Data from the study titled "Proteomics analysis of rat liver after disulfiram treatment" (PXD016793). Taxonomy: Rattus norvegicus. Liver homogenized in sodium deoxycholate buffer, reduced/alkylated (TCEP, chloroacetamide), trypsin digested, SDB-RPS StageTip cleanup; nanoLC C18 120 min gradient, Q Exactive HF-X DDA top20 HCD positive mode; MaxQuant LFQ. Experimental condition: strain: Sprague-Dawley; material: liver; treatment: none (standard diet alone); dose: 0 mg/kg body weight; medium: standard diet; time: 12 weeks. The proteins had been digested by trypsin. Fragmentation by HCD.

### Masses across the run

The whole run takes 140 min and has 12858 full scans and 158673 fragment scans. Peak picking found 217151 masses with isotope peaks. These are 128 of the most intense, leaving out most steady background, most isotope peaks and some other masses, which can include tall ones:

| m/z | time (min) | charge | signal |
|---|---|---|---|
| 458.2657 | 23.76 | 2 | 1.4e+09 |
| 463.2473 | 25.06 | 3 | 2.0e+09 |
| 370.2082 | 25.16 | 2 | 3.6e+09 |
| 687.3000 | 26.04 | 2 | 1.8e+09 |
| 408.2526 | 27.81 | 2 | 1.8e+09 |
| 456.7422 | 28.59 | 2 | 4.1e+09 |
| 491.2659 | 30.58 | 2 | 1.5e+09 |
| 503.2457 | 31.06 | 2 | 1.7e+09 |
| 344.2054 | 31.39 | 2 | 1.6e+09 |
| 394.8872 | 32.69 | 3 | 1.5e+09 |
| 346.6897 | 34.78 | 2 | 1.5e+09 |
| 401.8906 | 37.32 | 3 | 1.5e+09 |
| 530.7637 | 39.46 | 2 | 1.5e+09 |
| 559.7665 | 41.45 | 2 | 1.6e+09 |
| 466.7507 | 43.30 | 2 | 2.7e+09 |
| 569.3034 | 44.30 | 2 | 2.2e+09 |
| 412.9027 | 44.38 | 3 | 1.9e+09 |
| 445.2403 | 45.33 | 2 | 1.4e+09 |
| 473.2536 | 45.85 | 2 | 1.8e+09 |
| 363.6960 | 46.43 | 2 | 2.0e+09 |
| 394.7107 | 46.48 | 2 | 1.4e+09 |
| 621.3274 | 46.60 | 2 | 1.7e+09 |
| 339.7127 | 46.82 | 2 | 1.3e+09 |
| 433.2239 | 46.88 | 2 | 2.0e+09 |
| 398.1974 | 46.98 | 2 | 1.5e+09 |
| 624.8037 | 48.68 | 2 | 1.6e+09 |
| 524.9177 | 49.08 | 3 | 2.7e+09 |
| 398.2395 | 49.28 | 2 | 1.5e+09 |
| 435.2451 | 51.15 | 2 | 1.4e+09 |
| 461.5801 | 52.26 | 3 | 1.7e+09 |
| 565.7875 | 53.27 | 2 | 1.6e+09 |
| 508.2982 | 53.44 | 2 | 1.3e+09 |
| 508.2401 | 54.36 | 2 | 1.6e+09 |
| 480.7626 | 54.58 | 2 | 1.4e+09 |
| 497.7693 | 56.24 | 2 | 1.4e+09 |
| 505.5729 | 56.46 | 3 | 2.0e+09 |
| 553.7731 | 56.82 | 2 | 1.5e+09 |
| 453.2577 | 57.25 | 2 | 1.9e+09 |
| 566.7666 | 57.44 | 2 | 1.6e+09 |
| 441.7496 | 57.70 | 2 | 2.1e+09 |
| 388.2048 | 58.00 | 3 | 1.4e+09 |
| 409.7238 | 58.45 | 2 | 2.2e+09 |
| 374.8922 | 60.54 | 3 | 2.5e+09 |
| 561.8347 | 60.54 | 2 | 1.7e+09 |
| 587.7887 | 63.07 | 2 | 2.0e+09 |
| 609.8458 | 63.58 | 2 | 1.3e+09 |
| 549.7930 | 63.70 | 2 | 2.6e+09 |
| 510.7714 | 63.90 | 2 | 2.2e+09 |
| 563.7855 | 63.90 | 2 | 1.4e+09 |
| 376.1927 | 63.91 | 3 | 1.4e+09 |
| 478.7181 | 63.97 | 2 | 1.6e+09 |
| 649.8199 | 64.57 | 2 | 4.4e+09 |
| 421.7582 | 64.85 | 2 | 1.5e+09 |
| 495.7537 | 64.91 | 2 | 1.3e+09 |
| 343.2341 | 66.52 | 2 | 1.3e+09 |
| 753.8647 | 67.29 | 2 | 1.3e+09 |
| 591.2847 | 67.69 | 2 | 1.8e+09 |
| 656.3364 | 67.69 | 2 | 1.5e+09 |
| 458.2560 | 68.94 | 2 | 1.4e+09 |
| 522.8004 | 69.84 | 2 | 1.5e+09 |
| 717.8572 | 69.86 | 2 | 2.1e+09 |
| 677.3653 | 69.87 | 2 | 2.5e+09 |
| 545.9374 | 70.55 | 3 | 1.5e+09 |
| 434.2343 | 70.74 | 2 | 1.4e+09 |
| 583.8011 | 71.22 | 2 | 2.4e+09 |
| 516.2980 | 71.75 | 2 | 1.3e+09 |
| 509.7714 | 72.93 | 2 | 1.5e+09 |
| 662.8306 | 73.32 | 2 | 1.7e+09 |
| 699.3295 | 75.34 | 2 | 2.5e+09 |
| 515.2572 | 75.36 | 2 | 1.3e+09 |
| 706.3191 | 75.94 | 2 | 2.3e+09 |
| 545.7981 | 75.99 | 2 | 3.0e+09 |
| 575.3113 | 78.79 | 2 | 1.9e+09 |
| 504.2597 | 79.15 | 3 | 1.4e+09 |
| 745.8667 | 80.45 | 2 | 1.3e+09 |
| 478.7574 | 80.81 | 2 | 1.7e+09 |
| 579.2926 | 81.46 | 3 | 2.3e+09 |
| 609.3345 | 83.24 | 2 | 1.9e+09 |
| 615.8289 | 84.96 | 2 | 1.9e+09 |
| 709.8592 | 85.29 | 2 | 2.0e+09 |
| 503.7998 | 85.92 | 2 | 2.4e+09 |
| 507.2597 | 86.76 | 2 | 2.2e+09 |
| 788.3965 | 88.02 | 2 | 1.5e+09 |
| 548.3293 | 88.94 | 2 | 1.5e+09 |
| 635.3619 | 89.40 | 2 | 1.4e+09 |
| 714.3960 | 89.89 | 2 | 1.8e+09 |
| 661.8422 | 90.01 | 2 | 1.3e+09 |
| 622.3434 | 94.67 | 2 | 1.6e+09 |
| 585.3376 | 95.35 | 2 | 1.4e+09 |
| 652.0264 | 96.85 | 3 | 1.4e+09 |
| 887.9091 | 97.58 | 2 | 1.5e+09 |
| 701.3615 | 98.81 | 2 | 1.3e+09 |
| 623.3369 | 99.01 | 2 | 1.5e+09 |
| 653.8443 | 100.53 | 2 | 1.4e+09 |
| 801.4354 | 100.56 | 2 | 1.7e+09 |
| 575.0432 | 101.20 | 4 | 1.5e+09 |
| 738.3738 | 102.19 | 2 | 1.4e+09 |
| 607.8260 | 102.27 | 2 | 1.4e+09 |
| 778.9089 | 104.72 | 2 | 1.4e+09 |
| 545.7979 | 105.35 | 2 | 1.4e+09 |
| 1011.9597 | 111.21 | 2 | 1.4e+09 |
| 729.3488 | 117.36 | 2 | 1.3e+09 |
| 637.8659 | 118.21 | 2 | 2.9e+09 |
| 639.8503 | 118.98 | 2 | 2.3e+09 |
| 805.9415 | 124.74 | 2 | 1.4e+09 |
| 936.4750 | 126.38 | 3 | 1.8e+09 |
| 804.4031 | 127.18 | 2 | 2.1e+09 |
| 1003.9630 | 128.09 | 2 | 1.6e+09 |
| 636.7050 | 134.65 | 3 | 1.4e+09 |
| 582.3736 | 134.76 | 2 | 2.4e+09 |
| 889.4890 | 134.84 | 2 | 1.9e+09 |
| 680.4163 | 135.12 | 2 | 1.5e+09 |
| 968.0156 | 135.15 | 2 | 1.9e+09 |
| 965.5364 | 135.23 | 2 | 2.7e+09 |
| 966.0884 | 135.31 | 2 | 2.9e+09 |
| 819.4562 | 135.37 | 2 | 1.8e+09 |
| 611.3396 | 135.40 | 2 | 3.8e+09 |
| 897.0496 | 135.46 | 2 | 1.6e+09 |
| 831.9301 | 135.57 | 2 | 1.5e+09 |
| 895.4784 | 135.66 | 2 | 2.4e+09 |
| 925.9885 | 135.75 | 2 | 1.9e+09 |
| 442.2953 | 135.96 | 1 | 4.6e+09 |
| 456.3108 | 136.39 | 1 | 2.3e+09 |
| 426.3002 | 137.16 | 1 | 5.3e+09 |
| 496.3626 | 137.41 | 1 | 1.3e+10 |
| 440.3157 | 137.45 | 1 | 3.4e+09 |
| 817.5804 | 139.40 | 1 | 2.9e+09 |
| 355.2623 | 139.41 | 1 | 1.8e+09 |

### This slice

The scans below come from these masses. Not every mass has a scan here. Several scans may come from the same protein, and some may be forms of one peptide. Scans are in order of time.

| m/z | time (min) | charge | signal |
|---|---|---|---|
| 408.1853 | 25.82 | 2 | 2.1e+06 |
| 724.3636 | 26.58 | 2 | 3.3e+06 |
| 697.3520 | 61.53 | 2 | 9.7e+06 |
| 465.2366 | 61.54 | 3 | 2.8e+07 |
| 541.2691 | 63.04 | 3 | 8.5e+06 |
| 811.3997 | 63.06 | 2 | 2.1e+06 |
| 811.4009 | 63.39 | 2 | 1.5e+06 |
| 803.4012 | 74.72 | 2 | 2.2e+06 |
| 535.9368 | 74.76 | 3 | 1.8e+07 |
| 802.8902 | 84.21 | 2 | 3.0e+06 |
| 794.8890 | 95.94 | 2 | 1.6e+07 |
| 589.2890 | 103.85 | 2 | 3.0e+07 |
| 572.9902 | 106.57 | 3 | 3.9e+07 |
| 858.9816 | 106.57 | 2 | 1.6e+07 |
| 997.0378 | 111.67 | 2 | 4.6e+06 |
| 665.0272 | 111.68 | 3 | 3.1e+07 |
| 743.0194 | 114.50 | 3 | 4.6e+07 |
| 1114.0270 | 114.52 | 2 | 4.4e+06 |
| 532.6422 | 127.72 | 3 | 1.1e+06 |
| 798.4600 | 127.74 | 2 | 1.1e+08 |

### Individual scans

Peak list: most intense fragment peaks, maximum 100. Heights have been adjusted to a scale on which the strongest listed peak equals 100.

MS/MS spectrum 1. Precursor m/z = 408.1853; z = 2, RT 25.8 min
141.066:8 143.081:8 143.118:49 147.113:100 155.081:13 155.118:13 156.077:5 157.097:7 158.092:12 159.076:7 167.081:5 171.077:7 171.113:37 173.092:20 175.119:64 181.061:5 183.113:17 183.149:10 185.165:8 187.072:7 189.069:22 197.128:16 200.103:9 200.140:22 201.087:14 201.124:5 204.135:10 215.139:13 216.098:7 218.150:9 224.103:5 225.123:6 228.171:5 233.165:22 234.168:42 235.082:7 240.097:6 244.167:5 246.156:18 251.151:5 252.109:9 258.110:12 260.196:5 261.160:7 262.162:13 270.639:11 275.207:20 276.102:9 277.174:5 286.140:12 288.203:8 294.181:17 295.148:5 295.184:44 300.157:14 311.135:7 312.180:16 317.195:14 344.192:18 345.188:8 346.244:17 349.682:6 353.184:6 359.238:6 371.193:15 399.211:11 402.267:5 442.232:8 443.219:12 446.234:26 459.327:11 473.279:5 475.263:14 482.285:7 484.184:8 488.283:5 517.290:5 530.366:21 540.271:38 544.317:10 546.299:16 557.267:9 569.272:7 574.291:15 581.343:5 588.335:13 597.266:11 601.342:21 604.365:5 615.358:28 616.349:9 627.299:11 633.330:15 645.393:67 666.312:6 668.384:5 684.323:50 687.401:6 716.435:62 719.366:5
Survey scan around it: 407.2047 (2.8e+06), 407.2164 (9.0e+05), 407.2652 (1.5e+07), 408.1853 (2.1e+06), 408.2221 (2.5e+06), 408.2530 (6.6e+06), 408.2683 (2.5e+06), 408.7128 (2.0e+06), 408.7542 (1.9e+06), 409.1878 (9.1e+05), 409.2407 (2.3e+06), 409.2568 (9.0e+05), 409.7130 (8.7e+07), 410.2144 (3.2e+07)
Proposed peptide: MGSPMHR, near certain, 99%
Protein: Peroxisomal acyl-coenzyme A oxidase 2 (Acox2, P97562)
Labelled peaks: 158.092 = y(1)-NH3+, 175.119 = y(1)+, 189.069 = b(2)+, 270.639 = y(4)++, 276.102 = b(3)+, 295.148 = y(2)-NH3+, 312.180 = y(2)+, 443.219 = y(3)+, 540.271 = y(4)+, 627.299 = y(5)+, 666.312 = y(6)-H2O+, 684.323 = y(6)+

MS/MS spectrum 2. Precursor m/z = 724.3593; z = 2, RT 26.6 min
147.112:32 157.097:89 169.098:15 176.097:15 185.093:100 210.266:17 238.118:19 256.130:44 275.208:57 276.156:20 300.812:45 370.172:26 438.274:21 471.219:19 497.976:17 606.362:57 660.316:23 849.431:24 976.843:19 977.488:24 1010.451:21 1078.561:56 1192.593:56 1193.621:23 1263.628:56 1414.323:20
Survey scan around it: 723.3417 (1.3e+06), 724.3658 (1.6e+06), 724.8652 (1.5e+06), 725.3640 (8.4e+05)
Proposed peptide: SPANTQENPAYKK, very likely, 90%
Protein: a variant or close relative of Peroxisomal acyl-coenzyme A oxidase 2 (Acox2, P97562)
Labelled peaks: 147.112 = y(1)+, 157.097 = a(2)+, 169.098 = int(PA), 185.093 = b(2)+, 238.118 = b(3)-H2O+, 256.130 = b(3)+, 275.208 = y(2)+, 370.172 = b(4)+, 438.274 = y(3)+, 471.219 = b(5)+, 606.362 = y(5)+, 849.431 = y(7)+, 977.488 = y(8)+, 1010.451 = b(10)+, 1078.561 = y(9)+, 1192.593 = y(10)+, 1263.628 = y(11)+

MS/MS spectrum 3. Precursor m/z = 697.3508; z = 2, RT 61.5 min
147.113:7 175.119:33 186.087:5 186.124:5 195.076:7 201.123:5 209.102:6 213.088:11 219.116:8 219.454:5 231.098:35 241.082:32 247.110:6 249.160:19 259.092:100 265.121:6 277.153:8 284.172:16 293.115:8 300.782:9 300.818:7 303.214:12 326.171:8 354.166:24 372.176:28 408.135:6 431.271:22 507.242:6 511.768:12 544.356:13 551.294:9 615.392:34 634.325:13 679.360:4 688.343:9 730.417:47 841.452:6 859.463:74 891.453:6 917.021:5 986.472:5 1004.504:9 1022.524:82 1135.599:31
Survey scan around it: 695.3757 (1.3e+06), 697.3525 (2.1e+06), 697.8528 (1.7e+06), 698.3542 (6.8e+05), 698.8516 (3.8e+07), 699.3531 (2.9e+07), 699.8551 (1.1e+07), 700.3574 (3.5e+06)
Proposed peptide: EELYEDAIQKR, near certain, 99%
Protein: Peroxisomal acyl-coenzyme A oxidase 2 (Acox2, P97562)
Labelled peaks: 175.119 = y(1)+, 231.098 = a(2)+, 241.082 = b(2)-H2O+, 249.160 = int(LY-CO), 259.092 = b(2)+, 277.153 = int(LY), 293.115 = int(YE), 303.214 = y(2)+, 354.166 = b(3)-H2O+, 372.176 = b(3)+, 431.271 = y(3)+, 511.768 = y(8)++, 544.356 = y(4)+, 615.392 = y(5)+, 688.343 = precursor-H2O++, 730.417 = y(6)+, 841.452 = y(7)-H2O+, 859.463 = y(7)+, 1022.524 = y(8)+, 1135.599 = y(9)+

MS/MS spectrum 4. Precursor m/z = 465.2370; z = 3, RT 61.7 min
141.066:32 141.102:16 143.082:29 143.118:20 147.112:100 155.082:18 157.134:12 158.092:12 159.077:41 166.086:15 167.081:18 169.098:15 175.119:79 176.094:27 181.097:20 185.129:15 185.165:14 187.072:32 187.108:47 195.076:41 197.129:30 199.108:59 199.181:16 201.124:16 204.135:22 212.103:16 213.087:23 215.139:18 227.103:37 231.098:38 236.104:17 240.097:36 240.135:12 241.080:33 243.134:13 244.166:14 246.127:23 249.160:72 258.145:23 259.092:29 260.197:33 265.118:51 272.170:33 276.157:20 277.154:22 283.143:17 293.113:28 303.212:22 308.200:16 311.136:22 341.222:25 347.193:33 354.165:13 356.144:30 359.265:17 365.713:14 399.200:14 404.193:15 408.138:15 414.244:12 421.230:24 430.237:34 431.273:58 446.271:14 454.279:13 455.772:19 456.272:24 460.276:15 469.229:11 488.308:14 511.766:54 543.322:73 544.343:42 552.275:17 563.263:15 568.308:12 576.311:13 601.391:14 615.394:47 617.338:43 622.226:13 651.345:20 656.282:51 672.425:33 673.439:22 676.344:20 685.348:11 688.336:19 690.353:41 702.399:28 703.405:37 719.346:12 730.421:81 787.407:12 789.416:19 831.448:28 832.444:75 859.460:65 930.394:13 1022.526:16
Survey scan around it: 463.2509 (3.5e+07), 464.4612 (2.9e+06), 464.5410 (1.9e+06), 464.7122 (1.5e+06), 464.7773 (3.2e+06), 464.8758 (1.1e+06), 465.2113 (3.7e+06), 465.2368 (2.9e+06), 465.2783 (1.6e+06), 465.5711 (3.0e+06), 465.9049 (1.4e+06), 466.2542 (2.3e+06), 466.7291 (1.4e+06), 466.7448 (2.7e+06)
Same neutral mass as scan 3, in a different charge state and at about the same time. Recurring here: that scan's y(1)+, y(2)+, y(3)+, y(5)+, y(6)+, y(7)+, y(8)+ and y(8)++.
Proposed peptide: EELYEDAIQKR, near certain, 99%
Protein: Peroxisomal acyl-coenzyme A oxidase 2 (Acox2, P97562)
Labelled peaks: 158.092 = y(1)-NH3+, 175.119 = y(1)+, 231.098 = a(2)+, 241.080 = b(2)-H2O+, 259.092 = b(2)+, 303.212 = y(2)+, 308.200 = y(5)++, 354.165 = b(3)-H2O+, 365.713 = y(6)++, 408.138 = int(YED), 414.244 = y(3)-NH3+, 421.230 = y(7)-H2O++, 430.237 = y(7)++, 431.273 = y(3)+, 511.766 = y(8)++, 568.308 = y(9)++, 615.394 = y(5)+, 730.421 = y(6)+, 859.460 = y(7)+, 1022.526 = y(8)+

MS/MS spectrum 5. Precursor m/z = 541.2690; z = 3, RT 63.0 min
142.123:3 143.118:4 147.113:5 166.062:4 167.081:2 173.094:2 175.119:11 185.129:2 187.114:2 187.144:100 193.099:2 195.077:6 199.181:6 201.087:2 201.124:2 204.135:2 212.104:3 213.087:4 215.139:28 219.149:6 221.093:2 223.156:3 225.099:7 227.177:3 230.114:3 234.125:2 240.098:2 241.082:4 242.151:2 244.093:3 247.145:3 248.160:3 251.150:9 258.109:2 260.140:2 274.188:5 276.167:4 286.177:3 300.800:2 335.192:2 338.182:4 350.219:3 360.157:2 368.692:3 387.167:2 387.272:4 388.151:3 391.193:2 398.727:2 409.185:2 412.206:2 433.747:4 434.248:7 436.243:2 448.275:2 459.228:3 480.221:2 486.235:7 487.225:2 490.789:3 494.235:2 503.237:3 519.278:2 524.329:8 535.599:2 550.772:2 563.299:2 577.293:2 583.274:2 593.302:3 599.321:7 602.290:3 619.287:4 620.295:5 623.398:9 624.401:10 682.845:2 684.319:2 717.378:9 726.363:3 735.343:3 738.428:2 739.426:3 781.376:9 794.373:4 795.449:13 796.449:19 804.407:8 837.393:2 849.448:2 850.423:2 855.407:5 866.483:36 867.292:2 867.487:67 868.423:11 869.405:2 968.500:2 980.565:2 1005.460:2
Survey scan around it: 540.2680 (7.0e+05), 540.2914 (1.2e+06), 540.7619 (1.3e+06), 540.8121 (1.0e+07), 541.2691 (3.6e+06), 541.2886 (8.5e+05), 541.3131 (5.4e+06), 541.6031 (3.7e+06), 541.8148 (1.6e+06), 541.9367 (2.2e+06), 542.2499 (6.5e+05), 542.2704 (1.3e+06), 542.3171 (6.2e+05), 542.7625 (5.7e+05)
Proposed peptide: QEFVIHSPTM(ox)TSTK, very likely, 90%
Protein: a variant or close relative of Peroxisomal acyl-coenzyme A oxidase 2 (Acox2, P97562)
Labelled peaks: 147.113 = y(1)+, 230.114 = a(2)+, 240.098 = b(2)-H2O+, 241.082 = b(2)-NH3+, 248.160 = y(2)+, 258.109 = b(2)+, 335.192 = y(3)+, 368.692 = b(6)-H2O++, 387.167 = b(3)-H2O+, 388.151 = b(3)-NH3+, 391.193 = y(7)++, 412.206 = b(7)-H2O++, 436.243 = y(4)+, 486.235 = b(4)-H2O+, 487.225 = b(4)-NH3+, 494.235 = y(9)-H2O++, 503.237 = y(9)++, 519.278 = y(5)-CH4SO+, 535.599 = precursor-NH3+++, 550.772 = y(10)-H2O++, 583.274 = y(5)+, 599.321 = b(5)-H2O+, 682.845 = y(12)++, 684.319 = y(6)+, 717.378 = y(7)-CH4SO+, 781.376 = y(7)+, 804.407 = y(8)-CH4SO+, 868.423 = y(8)+, 1005.460 = y(9)+
Apparently also in the isolation window: TLAGDVHIVR, charge 2, m/z 540.81; its peaks: 175.119 = y(1)+, 215.139 = b(2)+, 274.188 = y(2)+, 286.177 = b(3)+, 387.272 = y(3)+, 524.329 = y(4)+, 623.398 = y(5)+, 738.428 = y(6)+, 795.449 = y(7)+, 866.483 = y(8)+

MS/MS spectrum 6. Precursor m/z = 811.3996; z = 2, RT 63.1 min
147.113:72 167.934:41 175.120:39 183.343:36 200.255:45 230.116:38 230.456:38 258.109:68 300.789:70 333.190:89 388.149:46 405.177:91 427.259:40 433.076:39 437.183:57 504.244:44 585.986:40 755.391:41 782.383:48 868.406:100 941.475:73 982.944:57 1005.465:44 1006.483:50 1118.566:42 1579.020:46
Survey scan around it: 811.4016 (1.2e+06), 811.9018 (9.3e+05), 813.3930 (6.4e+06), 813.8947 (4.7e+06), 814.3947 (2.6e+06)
The same neutral mass as scan 5, at another charge and at about the same time. Recurring here: scan 5's b(2)+, y(1)+, y(8)+ and y(9)+.
Proposed peptide: QEFVIHSPTM(ox)TSTK, very likely, 90%
Protein: a variant or close relative of Peroxisomal acyl-coenzyme A oxidase 2 (Acox2, P97562)
Labelled peaks: 147.113 = y(1)+, 230.116 = a(2)+, 258.109 = b(2)+, 388.149 = b(3)-NH3+, 405.177 = b(3)+, 504.244 = b(4)+, 868.406 = y(8)+, 1005.465 = y(9)+, 1118.566 = y(10)+

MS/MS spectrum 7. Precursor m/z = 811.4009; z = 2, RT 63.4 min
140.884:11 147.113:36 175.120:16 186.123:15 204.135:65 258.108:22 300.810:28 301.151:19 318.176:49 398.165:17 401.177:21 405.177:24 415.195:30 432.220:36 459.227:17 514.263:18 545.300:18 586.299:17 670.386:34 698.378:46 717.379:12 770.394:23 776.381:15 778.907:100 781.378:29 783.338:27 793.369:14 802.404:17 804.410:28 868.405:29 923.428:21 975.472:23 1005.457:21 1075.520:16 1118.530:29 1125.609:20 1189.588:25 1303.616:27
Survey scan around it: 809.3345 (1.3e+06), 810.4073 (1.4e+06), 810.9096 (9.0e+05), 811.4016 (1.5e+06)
The same neutral mass as scan 5, at another charge and at about the same time. Recurring here: that scan's b(2)+, y(1)+, y(7)+, y(8)+ and y(9)+.
Proposed peptide: QEFVIHSPTM(ox)TSTK, near certain, 99%
Protein: a variant or close relative of Peroxisomal acyl-coenzyme A oxidase 2 (Acox2, P97562)
Labelled peaks: 147.113 = y(1)+, 258.108 = b(2)+, 405.177 = b(3)+, 717.379 = y(7)-CH4SO+, 781.378 = y(7)+, 802.404 = precursor-H2O++, 804.410 = y(8)-CH4SO+, 868.405 = y(8)+, 1005.457 = y(9)+, 1118.530 = y(10)+
Apparently also in the isolation window: RDEIAIM(ox)ETINNGK, charge 2, m/z 810.41; its peaks: 204.135 = y(2)+, 318.176 = y(3)+, 401.177 = b(3)+, 432.220 = y(4)+, 514.263 = b(4)+, 545.300 = y(5)+, 698.378 = b(6)+

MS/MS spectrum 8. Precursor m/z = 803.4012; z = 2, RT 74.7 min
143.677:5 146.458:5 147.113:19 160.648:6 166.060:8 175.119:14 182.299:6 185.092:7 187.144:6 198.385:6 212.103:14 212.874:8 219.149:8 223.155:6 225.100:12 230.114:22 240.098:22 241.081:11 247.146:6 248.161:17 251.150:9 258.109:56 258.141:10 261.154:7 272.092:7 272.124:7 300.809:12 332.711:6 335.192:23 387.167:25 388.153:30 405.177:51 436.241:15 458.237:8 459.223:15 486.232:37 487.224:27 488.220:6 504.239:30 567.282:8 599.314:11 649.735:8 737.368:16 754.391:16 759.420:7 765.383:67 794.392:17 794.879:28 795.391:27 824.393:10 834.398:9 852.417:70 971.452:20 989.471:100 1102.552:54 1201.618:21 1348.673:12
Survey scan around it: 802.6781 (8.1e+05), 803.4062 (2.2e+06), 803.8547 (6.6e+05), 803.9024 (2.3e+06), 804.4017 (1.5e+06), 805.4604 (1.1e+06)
Compared with scan 6, the neutral mass is about 16.00 Da lighter. Shared peaks include that scan's b(2)+, b(3)+, b(4)+ and y(1)+. Shifted by that mass: scan 6's y(8)+ to 852.417, y(9)+ to 989.471, y(10)+ to 1102.552.
Proposed peptide: QEFVIHSPTMTSTK, near certain, 99%
Protein: a variant or close relative of Peroxisomal acyl-coenzyme A oxidase 2 (Acox2, P97562)
Labelled peaks: 147.113 = y(1)+, 185.092 = int(SP), 219.149 = int(FV-CO), 223.155 = int(IH-CO), 225.100 = int(HS), 230.114 = a(2)+, 240.098 = b(2)-H2O+, 241.081 = b(2)-NH3+, 247.146 = int(FV), 248.161 = y(2)+, 251.150 = int(IH), 258.109 = b(2)+, 335.192 = y(3)+, 387.167 = b(3)-H2O+, 388.153 = b(3)-NH3+, 405.177 = b(3)+, 436.241 = y(4)+, 486.232 = b(4)-H2O+, 487.224 = b(4)-NH3+, 504.239 = b(4)+, 567.282 = y(5)+, 599.314 = b(5)-H2O+, 737.368 = b(6)-NH3+, 754.391 = b(6)+, 765.383 = y(7)+, 794.392 = precursor-H2O++, 794.879 = precursor-NH3++, 824.393 = b(7)-NH3+, 834.398 = y(8)-H2O+, 852.417 = y(8)+, 971.452 = y(9)-H2O+, 989.471 = y(9)+, 1102.552 = y(10)+, 1201.618 = y(11)+, 1348.673 = y(12)+

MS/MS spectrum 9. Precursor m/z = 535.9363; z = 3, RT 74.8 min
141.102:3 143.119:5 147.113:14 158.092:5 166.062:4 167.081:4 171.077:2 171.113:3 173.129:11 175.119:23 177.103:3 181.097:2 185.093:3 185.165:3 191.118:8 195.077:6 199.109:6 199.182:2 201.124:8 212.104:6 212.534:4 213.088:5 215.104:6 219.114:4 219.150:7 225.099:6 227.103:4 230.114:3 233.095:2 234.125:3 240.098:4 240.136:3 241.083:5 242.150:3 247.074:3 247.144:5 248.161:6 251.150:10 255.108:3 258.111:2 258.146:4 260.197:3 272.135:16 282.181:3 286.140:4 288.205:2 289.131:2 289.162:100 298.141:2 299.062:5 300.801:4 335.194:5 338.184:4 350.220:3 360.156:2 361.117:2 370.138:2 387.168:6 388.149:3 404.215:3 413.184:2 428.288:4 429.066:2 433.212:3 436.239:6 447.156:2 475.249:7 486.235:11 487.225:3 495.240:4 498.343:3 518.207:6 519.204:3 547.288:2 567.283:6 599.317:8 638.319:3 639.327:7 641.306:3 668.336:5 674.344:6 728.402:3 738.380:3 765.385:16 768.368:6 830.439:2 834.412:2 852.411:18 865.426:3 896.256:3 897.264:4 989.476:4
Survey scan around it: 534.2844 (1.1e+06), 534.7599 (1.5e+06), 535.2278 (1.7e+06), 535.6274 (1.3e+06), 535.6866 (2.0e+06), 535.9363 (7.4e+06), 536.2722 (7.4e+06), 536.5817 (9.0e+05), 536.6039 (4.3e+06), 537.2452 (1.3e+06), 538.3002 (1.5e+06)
Same neutral mass as scan 8, at another charge and at about the same time. Recurring here: that scan's y(1)+, y(2)+, y(3)+, y(4)+, y(5)+, y(7)+, y(8)+ and y(9)+.
Proposed peptide: QEFVIHSPTMTSTK, near certain, 99%
Protein: a variant or close relative of Peroxisomal acyl-coenzyme A oxidase 2 (Acox2, P97562)
Labelled peaks: 147.113 = y(1)+, 230.114 = a(2)+, 240.098 = b(2)-H2O+, 241.083 = b(2)-NH3+, 248.161 = y(2)+, 258.111 = b(2)+, 286.140 = int(SPT), 335.194 = y(3)+, 338.184 = int(IHS), 350.220 = int(VIH), 387.168 = b(3)-H2O+, 388.149 = b(3)-NH3+, 436.239 = y(4)+, 486.235 = b(4)-H2O+, 487.225 = b(4)-NH3+, 495.240 = y(9)++, 567.283 = y(5)+, 599.317 = b(5)-H2O+, 668.336 = y(6)+, 765.385 = y(7)+, 834.412 = y(8)-H2O+, 852.411 = y(8)+, 989.476 = y(9)+

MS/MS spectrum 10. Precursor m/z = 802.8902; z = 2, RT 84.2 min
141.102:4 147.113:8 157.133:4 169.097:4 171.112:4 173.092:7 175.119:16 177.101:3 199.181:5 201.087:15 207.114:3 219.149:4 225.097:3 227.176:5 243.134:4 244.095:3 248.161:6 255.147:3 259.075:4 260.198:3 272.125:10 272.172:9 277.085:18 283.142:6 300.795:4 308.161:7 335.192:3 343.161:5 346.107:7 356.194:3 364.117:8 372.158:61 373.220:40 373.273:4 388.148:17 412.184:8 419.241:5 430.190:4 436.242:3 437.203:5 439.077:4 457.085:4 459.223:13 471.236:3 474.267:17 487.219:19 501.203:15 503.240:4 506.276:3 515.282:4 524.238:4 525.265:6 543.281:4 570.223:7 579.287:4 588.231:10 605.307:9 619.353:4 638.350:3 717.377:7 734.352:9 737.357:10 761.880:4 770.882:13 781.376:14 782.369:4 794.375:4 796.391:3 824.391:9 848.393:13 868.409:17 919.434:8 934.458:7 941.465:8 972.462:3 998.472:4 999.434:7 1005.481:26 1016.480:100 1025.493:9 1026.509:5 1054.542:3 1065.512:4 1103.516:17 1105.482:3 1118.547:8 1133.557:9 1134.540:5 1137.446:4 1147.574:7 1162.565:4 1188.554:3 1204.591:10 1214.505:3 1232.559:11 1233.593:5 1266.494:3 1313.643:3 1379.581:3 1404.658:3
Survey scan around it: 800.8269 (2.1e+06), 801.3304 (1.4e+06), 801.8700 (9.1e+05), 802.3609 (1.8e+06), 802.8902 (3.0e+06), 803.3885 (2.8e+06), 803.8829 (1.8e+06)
Relative to scan 6, the neutral mass is about 17.02 Da lighter. Shared peaks include scan 6's y(1)+, y(8)+, y(9)+ and y(10)+. Shifted by that mass: that scan's b(3)+ to 388.148, b(4)+ to 487.219.
Proposed peptide: (pyro)-QEFVIHSPTM(ox)TSTK, very likely, 90%
Protein: a variant or close relative of Peroxisomal acyl-coenzyme A oxidase 2 (Acox2, P97562)
Labelled peaks: 147.113 = y(1)+, 248.161 = y(2)+, 335.192 = y(3)+, 388.148 = b(3)+, 436.242 = y(4)+, 459.223 = a(4)+, 471.236 = y(9)-CH4SO++, 487.219 = b(4)+, 503.240 = y(9)++, 717.377 = y(7)-CH4SO+, 737.357 = b(6)+, 770.882 = precursor-CH4SO++, 781.376 = y(7)+, 794.375 = precursor-NH3++, 824.391 = b(7)+, 868.409 = y(8)+, 941.465 = y(9)-CH4SO+, 1005.481 = y(9)+, 1118.547 = y(10)+

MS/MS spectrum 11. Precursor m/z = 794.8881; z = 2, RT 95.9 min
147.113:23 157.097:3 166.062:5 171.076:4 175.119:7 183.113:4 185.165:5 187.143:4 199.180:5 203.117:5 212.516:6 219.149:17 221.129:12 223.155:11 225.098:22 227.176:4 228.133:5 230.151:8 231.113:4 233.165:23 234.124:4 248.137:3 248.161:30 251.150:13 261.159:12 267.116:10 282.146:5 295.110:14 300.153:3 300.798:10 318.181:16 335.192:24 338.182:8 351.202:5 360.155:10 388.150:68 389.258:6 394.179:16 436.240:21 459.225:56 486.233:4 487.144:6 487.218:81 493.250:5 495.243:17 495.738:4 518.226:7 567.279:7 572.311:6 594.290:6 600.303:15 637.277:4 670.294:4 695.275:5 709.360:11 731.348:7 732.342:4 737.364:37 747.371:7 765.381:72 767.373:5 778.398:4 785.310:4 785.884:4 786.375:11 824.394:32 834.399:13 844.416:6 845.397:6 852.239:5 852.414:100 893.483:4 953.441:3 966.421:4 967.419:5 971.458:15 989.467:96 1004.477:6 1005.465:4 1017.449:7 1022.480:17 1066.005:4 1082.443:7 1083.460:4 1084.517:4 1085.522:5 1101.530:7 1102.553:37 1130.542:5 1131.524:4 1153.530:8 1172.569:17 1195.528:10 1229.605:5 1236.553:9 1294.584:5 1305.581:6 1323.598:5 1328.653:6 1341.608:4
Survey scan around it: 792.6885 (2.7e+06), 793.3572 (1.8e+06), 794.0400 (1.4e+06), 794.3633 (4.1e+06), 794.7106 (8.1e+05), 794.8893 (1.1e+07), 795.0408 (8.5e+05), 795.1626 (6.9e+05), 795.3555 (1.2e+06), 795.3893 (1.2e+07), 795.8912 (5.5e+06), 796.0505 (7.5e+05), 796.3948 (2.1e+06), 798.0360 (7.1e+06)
Relative to scan 10, this peptide measures about 16.00 Da lighter. Recurring here: scan 10's b(3)+, b(4)+, b(6)+, b(7)+, y(1)+, y(2)+, y(3)+ and y(4)+. Shifted by that mass, divided by the ion's charge: scan 10's y(7)+ to 765.381, y(8)+ to 852.414, y(9)+ to 989.467, y(9)++ to 495.243, y(10)+ to 1102.553.
Proposed peptide: (pyro)-QEFVIHSPTMTSTK, near certain, 99%
Protein: a variant or close relative of Peroxisomal acyl-coenzyme A oxidase 2 (Acox2, P97562)
Labelled peaks: 147.113 = y(1)+, 223.155 = int(IH-CO), 225.098 = int(HS), 230.151 = y(2)-H2O+, 248.161 = y(2)+, 251.150 = int(IH), 335.192 = y(3)+, 338.182 = int(IHS), 360.155 = a(3)+, 388.150 = b(3)+, 436.240 = y(4)+, 459.225 = a(4)+, 486.233 = y(9)-H2O++, 487.218 = b(4)+, 495.243 = y(9)++, 518.226 = int(PTMTS), 567.279 = y(5)+, 572.311 = a(5)+, 600.303 = b(5)+, 737.364 = b(6)+, 747.371 = y(7)-H2O+, 765.381 = y(7)+, 785.884 = precursor-H2O++, 786.375 = precursor-NH3++, 824.394 = b(7)+, 834.399 = y(8)-H2O+, 852.414 = y(8)+, 971.458 = y(9)-H2O+, 989.467 = y(9)+, 1004.477 = b(9)-H2O+, 1005.465 = b(9)-NH3+, 1085.522 = y(10)-NH3+, 1102.553 = y(10)+, 1153.530 = b(10)+, 1323.598 = b(12)-H2O+, 1341.608 = b(12)+

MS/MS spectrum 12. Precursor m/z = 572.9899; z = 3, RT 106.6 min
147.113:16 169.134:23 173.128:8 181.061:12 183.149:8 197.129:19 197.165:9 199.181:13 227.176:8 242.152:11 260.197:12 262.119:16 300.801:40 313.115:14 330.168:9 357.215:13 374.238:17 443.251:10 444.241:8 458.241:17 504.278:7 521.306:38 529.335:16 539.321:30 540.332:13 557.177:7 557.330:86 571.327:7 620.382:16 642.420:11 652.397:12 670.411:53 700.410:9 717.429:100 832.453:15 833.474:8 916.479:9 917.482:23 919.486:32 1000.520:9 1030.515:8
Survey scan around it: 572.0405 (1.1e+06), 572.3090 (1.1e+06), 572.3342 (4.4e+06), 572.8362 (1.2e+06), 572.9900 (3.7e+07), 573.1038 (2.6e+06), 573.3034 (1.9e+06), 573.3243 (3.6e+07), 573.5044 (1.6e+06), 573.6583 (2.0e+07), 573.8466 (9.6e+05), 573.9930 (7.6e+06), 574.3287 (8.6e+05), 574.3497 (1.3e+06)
Proposed peptide: KVESIIQSDPVFNLK, near certain, 99%
Protein: Peroxisomal acyl-coenzyme A oxidase 2 (Acox2, P97562)
Labelled peaks: 147.113 = y(1)+, 169.134 = int(PV-CO), 197.129 = int(PV), 199.181 = int(II-CO), 227.176 = int(II), 260.197 = y(2)+, 262.119 = int(FN), 330.168 = int(ESI), 357.215 = b(3)+, 374.238 = y(3)+, 443.251 = b(8)++, 444.241 = b(4)+, 458.241 = int(PVFN), 504.278 = y(4)-NH3+, 521.306 = y(4)+, 529.335 = a(5)+, 539.321 = b(5)-H2O+, 557.330 = b(5)+, 620.382 = y(5)+, 642.420 = a(6)+, 652.397 = b(6)-H2O+, 670.411 = b(6)+, 700.410 = y(6)-NH3+, 717.429 = y(6)+, 832.453 = y(7)+, 919.486 = y(8)+, 1000.520 = b(9)+, 1030.515 = y(9)-NH3+

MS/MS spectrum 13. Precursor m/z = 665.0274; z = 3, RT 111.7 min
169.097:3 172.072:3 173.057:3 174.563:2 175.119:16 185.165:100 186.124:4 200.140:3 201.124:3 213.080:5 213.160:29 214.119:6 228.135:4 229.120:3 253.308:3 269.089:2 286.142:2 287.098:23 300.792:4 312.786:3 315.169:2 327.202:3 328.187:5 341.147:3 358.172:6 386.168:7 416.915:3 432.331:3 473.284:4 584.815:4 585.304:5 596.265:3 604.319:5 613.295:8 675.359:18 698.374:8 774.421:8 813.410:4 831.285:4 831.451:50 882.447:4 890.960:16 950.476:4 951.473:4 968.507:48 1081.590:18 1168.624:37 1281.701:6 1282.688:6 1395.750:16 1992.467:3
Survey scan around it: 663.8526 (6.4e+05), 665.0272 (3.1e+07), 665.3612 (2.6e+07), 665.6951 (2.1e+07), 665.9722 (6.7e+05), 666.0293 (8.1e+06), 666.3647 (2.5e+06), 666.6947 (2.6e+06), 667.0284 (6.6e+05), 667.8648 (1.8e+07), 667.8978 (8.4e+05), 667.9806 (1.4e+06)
Proposed peptide: VLDGNVNLSLHGVAMNAIR, near certain, 99%
Protein: Peroxisomal acyl-coenzyme A oxidase 2 (Acox2, P97562)
Labelled peaks: 172.072 = int(GN), 173.057 = int(DG), 175.119 = y(1)+, 185.165 = a(2)+, 186.124 = int(NV-CO), 200.140 = int(NL-CO), 201.124 = int(LS), 213.160 = b(2)+, 214.119 = int(NV), 228.135 = int(NL), 229.120 = int(LD), 287.098 = int(DGN), 315.169 = int(NLS), 327.202 = int(VNL), 328.187 = b(3)+, 386.168 = int(DGNV), 473.284 = y(4)+, 584.815 = y(11)++, 604.319 = y(5)+, 675.359 = y(6)+, 698.374 = y(13)++, 774.421 = y(7)+, 831.451 = y(8)+, 882.447 = y(17)-NH3++, 890.960 = y(17)++, 951.473 = y(9)-NH3+, 968.507 = y(9)+, 1081.590 = y(10)+, 1168.624 = y(11)+, 1281.701 = y(12)+, 1395.750 = y(13)+

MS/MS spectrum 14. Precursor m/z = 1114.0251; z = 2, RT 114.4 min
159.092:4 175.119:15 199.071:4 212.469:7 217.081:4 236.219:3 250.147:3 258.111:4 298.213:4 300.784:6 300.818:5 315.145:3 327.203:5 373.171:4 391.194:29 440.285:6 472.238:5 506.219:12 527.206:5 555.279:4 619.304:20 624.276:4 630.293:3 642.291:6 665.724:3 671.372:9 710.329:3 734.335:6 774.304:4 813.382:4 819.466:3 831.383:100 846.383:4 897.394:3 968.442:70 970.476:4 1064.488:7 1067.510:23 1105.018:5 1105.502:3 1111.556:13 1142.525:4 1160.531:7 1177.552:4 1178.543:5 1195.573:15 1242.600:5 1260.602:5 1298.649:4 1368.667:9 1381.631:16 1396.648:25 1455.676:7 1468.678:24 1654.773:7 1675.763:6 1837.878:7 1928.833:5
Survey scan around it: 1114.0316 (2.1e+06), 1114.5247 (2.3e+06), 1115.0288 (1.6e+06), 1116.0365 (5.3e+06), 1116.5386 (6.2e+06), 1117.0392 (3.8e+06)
Proposed peptide: VSLGDTWSWQVHPDIDSER, near certain, 99%
Protein: a variant or close relative of Peroxisomal acyl-coenzyme A oxidase 2 (Acox2, P97562)
Labelled peaks: 159.092 = Imm-W, 175.119 = y(1)+, 199.071 = int(DT-H2O), 217.081 = int(DT), 315.145 = int(WQ), 373.171 = int(SLGD), 391.194 = y(3)+, 472.238 = b(5)+, 506.219 = y(4)+, 555.279 = b(6)-H2O+, 619.304 = y(5)+, 734.335 = y(6)+, 813.382 = y(7)-H2O+, 831.383 = y(7)+, 846.383 = b(8)+, 968.442 = y(8)+, 1064.488 = y(18)++, 1067.510 = y(9)+, 1105.018 = precursor-H2O++, 1105.502 = precursor-NH3++, 1142.525 = b(10)-H2O+, 1160.531 = b(10)+, 1177.552 = y(10)-H2O+, 1178.543 = y(10)-NH3+, 1195.573 = y(10)+, 1368.667 = a(12)+, 1381.631 = y(11)+, 1396.648 = b(12)+, 1468.678 = y(12)+, 1654.773 = y(13)+

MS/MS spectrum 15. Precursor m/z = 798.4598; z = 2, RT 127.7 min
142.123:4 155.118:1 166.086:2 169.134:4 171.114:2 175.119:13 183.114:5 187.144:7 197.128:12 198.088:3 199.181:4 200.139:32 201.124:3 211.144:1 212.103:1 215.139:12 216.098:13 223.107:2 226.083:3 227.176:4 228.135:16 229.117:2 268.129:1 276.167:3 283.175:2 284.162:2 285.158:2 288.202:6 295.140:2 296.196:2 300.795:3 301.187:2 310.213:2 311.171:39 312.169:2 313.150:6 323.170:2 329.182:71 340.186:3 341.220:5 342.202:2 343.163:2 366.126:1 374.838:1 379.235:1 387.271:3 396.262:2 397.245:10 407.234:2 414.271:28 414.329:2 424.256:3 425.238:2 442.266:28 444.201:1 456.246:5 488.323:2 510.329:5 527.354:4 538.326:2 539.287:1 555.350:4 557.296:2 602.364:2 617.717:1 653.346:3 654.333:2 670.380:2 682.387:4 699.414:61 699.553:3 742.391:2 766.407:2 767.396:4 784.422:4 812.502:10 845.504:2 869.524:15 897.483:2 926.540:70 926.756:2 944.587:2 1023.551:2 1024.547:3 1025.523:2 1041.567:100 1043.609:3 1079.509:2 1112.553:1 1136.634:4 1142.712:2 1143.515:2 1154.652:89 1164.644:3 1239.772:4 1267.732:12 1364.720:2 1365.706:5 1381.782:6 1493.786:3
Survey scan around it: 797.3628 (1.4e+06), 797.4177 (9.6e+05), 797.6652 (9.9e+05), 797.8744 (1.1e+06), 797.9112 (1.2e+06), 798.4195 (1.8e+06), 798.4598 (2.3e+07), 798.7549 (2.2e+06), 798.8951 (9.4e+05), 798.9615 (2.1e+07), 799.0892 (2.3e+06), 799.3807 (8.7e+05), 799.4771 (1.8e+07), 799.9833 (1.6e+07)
Proposed peptide: LTNILDGGLPNTVLR, near certain, 99%
Protein: Peroxisomal acyl-coenzyme A oxidase 2 (Acox2, P97562)
Labelled peaks: 171.114 = int(GL), 175.119 = y(1)+, 183.114 = int(TV-H2O), 187.144 = a(2)+, 197.128 = b(2)-H2O+, 198.088 = int(TN-H2O), 199.181 = int(IL-CO), 200.139 = int(NI-CO), 201.124 = int(TV), 211.144 = int(LP), 212.103 = int(PN), 215.139 = b(2)+, 216.098 = int(TN), 227.176 = int(IL), 228.135 = int(NI), 229.117 = int(LD), 288.202 = y(2)+, 295.140 = int(PNT-H2O), 301.187 = a(3)+, 311.171 = b(3)-H2O+, 313.150 = int(PNT), 329.182 = b(3)+, 341.220 = int(NIL), 342.202 = int(ILD), 343.163 = int(LDGG), 387.271 = y(3)+, 414.271 = a(4)+, 424.256 = b(4)-H2O+, 425.238 = b(4)-NH3+, 442.266 = b(4)+, 456.246 = int(NILD), 488.323 = y(4)+, 527.354 = a(5)+, 538.326 = b(5)-NH3+, 555.350 = b(5)+, 602.364 = y(5)+, 653.346 = b(6)-NH3+, 670.380 = b(6)+, 682.387 = y(6)-NH3+, 699.414 = y(6)+, 766.407 = b(8)-H2O+, 767.396 = b(8)-NH3+, 784.422 = b(8)+, 812.502 = y(7)+, 869.524 = y(8)+, 926.540 = y(9)+, 1023.551 = y(10)-H2O+, 1024.547 = y(10)-NH3+, 1041.567 = y(10)+, 1136.634 = y(11)-H2O+, 1154.652 = y(11)+, 1267.732 = y(12)+, 1381.782 = y(13)+

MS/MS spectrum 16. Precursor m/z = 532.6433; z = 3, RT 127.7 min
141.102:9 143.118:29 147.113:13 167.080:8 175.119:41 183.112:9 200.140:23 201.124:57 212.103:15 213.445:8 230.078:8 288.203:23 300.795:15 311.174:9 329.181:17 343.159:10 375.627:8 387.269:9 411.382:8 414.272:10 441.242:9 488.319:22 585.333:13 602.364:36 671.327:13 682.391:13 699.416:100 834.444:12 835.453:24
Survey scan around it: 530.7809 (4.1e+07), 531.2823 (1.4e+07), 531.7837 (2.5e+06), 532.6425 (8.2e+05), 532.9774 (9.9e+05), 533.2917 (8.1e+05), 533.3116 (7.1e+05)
Same neutral mass as scan 15, in a different charge state and at about the same time. The peaks in common include scan 15's b(3)+, y(1)+, y(2)+, y(3)+, y(4)+, y(5)+ and y(6)+.
Proposed peptide: LTNILDGGLPNTVLR, near certain, 99%
Protein: Peroxisomal acyl-coenzyme A oxidase 2 (Acox2, P97562)
Labelled peaks: 175.119 = y(1)+, 183.112 = int(TV-H2O), 201.124 = int(TV), 212.103 = int(PN), 230.078 = int(DGG), 288.203 = y(2)+, 311.174 = b(3)-H2O+, 329.181 = b(3)+, 343.159 = int(LDGG), 387.269 = y(3)+, 488.319 = y(4)+, 585.333 = y(5)-NH3+, 602.364 = y(5)+, 682.391 = y(6)-NH3+, 699.416 = y(6)+

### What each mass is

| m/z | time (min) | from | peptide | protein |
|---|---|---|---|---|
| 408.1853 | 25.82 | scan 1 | MGSPMHR | Acox2 |
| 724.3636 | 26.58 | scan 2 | SPANTQENPAYKK | a variant or close relative of Acox2 |
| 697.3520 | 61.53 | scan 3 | EELYEDAIQKR | Acox2 |
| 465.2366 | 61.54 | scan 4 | EELYEDAIQKR | Acox2 |
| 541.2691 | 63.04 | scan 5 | QEFVIHSPTM(ox)TSTK | a variant or close relative of Acox2 |
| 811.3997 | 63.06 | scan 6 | QEFVIHSPTM(ox)TSTK | a variant or close relative of Acox2 |
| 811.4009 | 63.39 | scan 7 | QEFVIHSPTM(ox)TSTK | a variant or close relative of Acox2 |
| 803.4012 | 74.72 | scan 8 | QEFVIHSPTMTSTK | a variant or close relative of Acox2 |
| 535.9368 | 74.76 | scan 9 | QEFVIHSPTMTSTK | a variant or close relative of Acox2 |
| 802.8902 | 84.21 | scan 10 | (pyro)-QEFVIHSPTM(ox)TSTK | a variant or close relative of Acox2 |
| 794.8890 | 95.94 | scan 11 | (pyro)-QEFVIHSPTMTSTK | a variant or close relative of Acox2 |
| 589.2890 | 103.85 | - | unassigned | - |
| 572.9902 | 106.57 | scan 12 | KVESIIQSDPVFNLK | Acox2 |
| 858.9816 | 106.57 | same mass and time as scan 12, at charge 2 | KVESIIQSDPVFNLK | Acox2 |
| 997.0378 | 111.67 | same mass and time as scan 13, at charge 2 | VLDGNVNLSLHGVAMNAIR | Acox2 |
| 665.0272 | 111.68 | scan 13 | VLDGNVNLSLHGVAMNAIR | Acox2 |
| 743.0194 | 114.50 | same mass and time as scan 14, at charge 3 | VSLGDTWSWQVHPDIDSER | a variant or close relative of Acox2 |
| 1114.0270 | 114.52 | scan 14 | VSLGDTWSWQVHPDIDSER | a variant or close relative of Acox2 |
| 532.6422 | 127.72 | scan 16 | LTNILDGGLPNTVLR | Acox2 |
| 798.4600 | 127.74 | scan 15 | LTNILDGGLPNTVLR | Acox2 |

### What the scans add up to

- Scans 1, 2, 3, 4, 5, 6, 7, 8, 9, 10, 11, 12, 13, 14, 15 and 16: 8 peptides of Peroxisomal acyl-coenzyme A oxidase 2 (Acox2, P97562) or of its close relatives.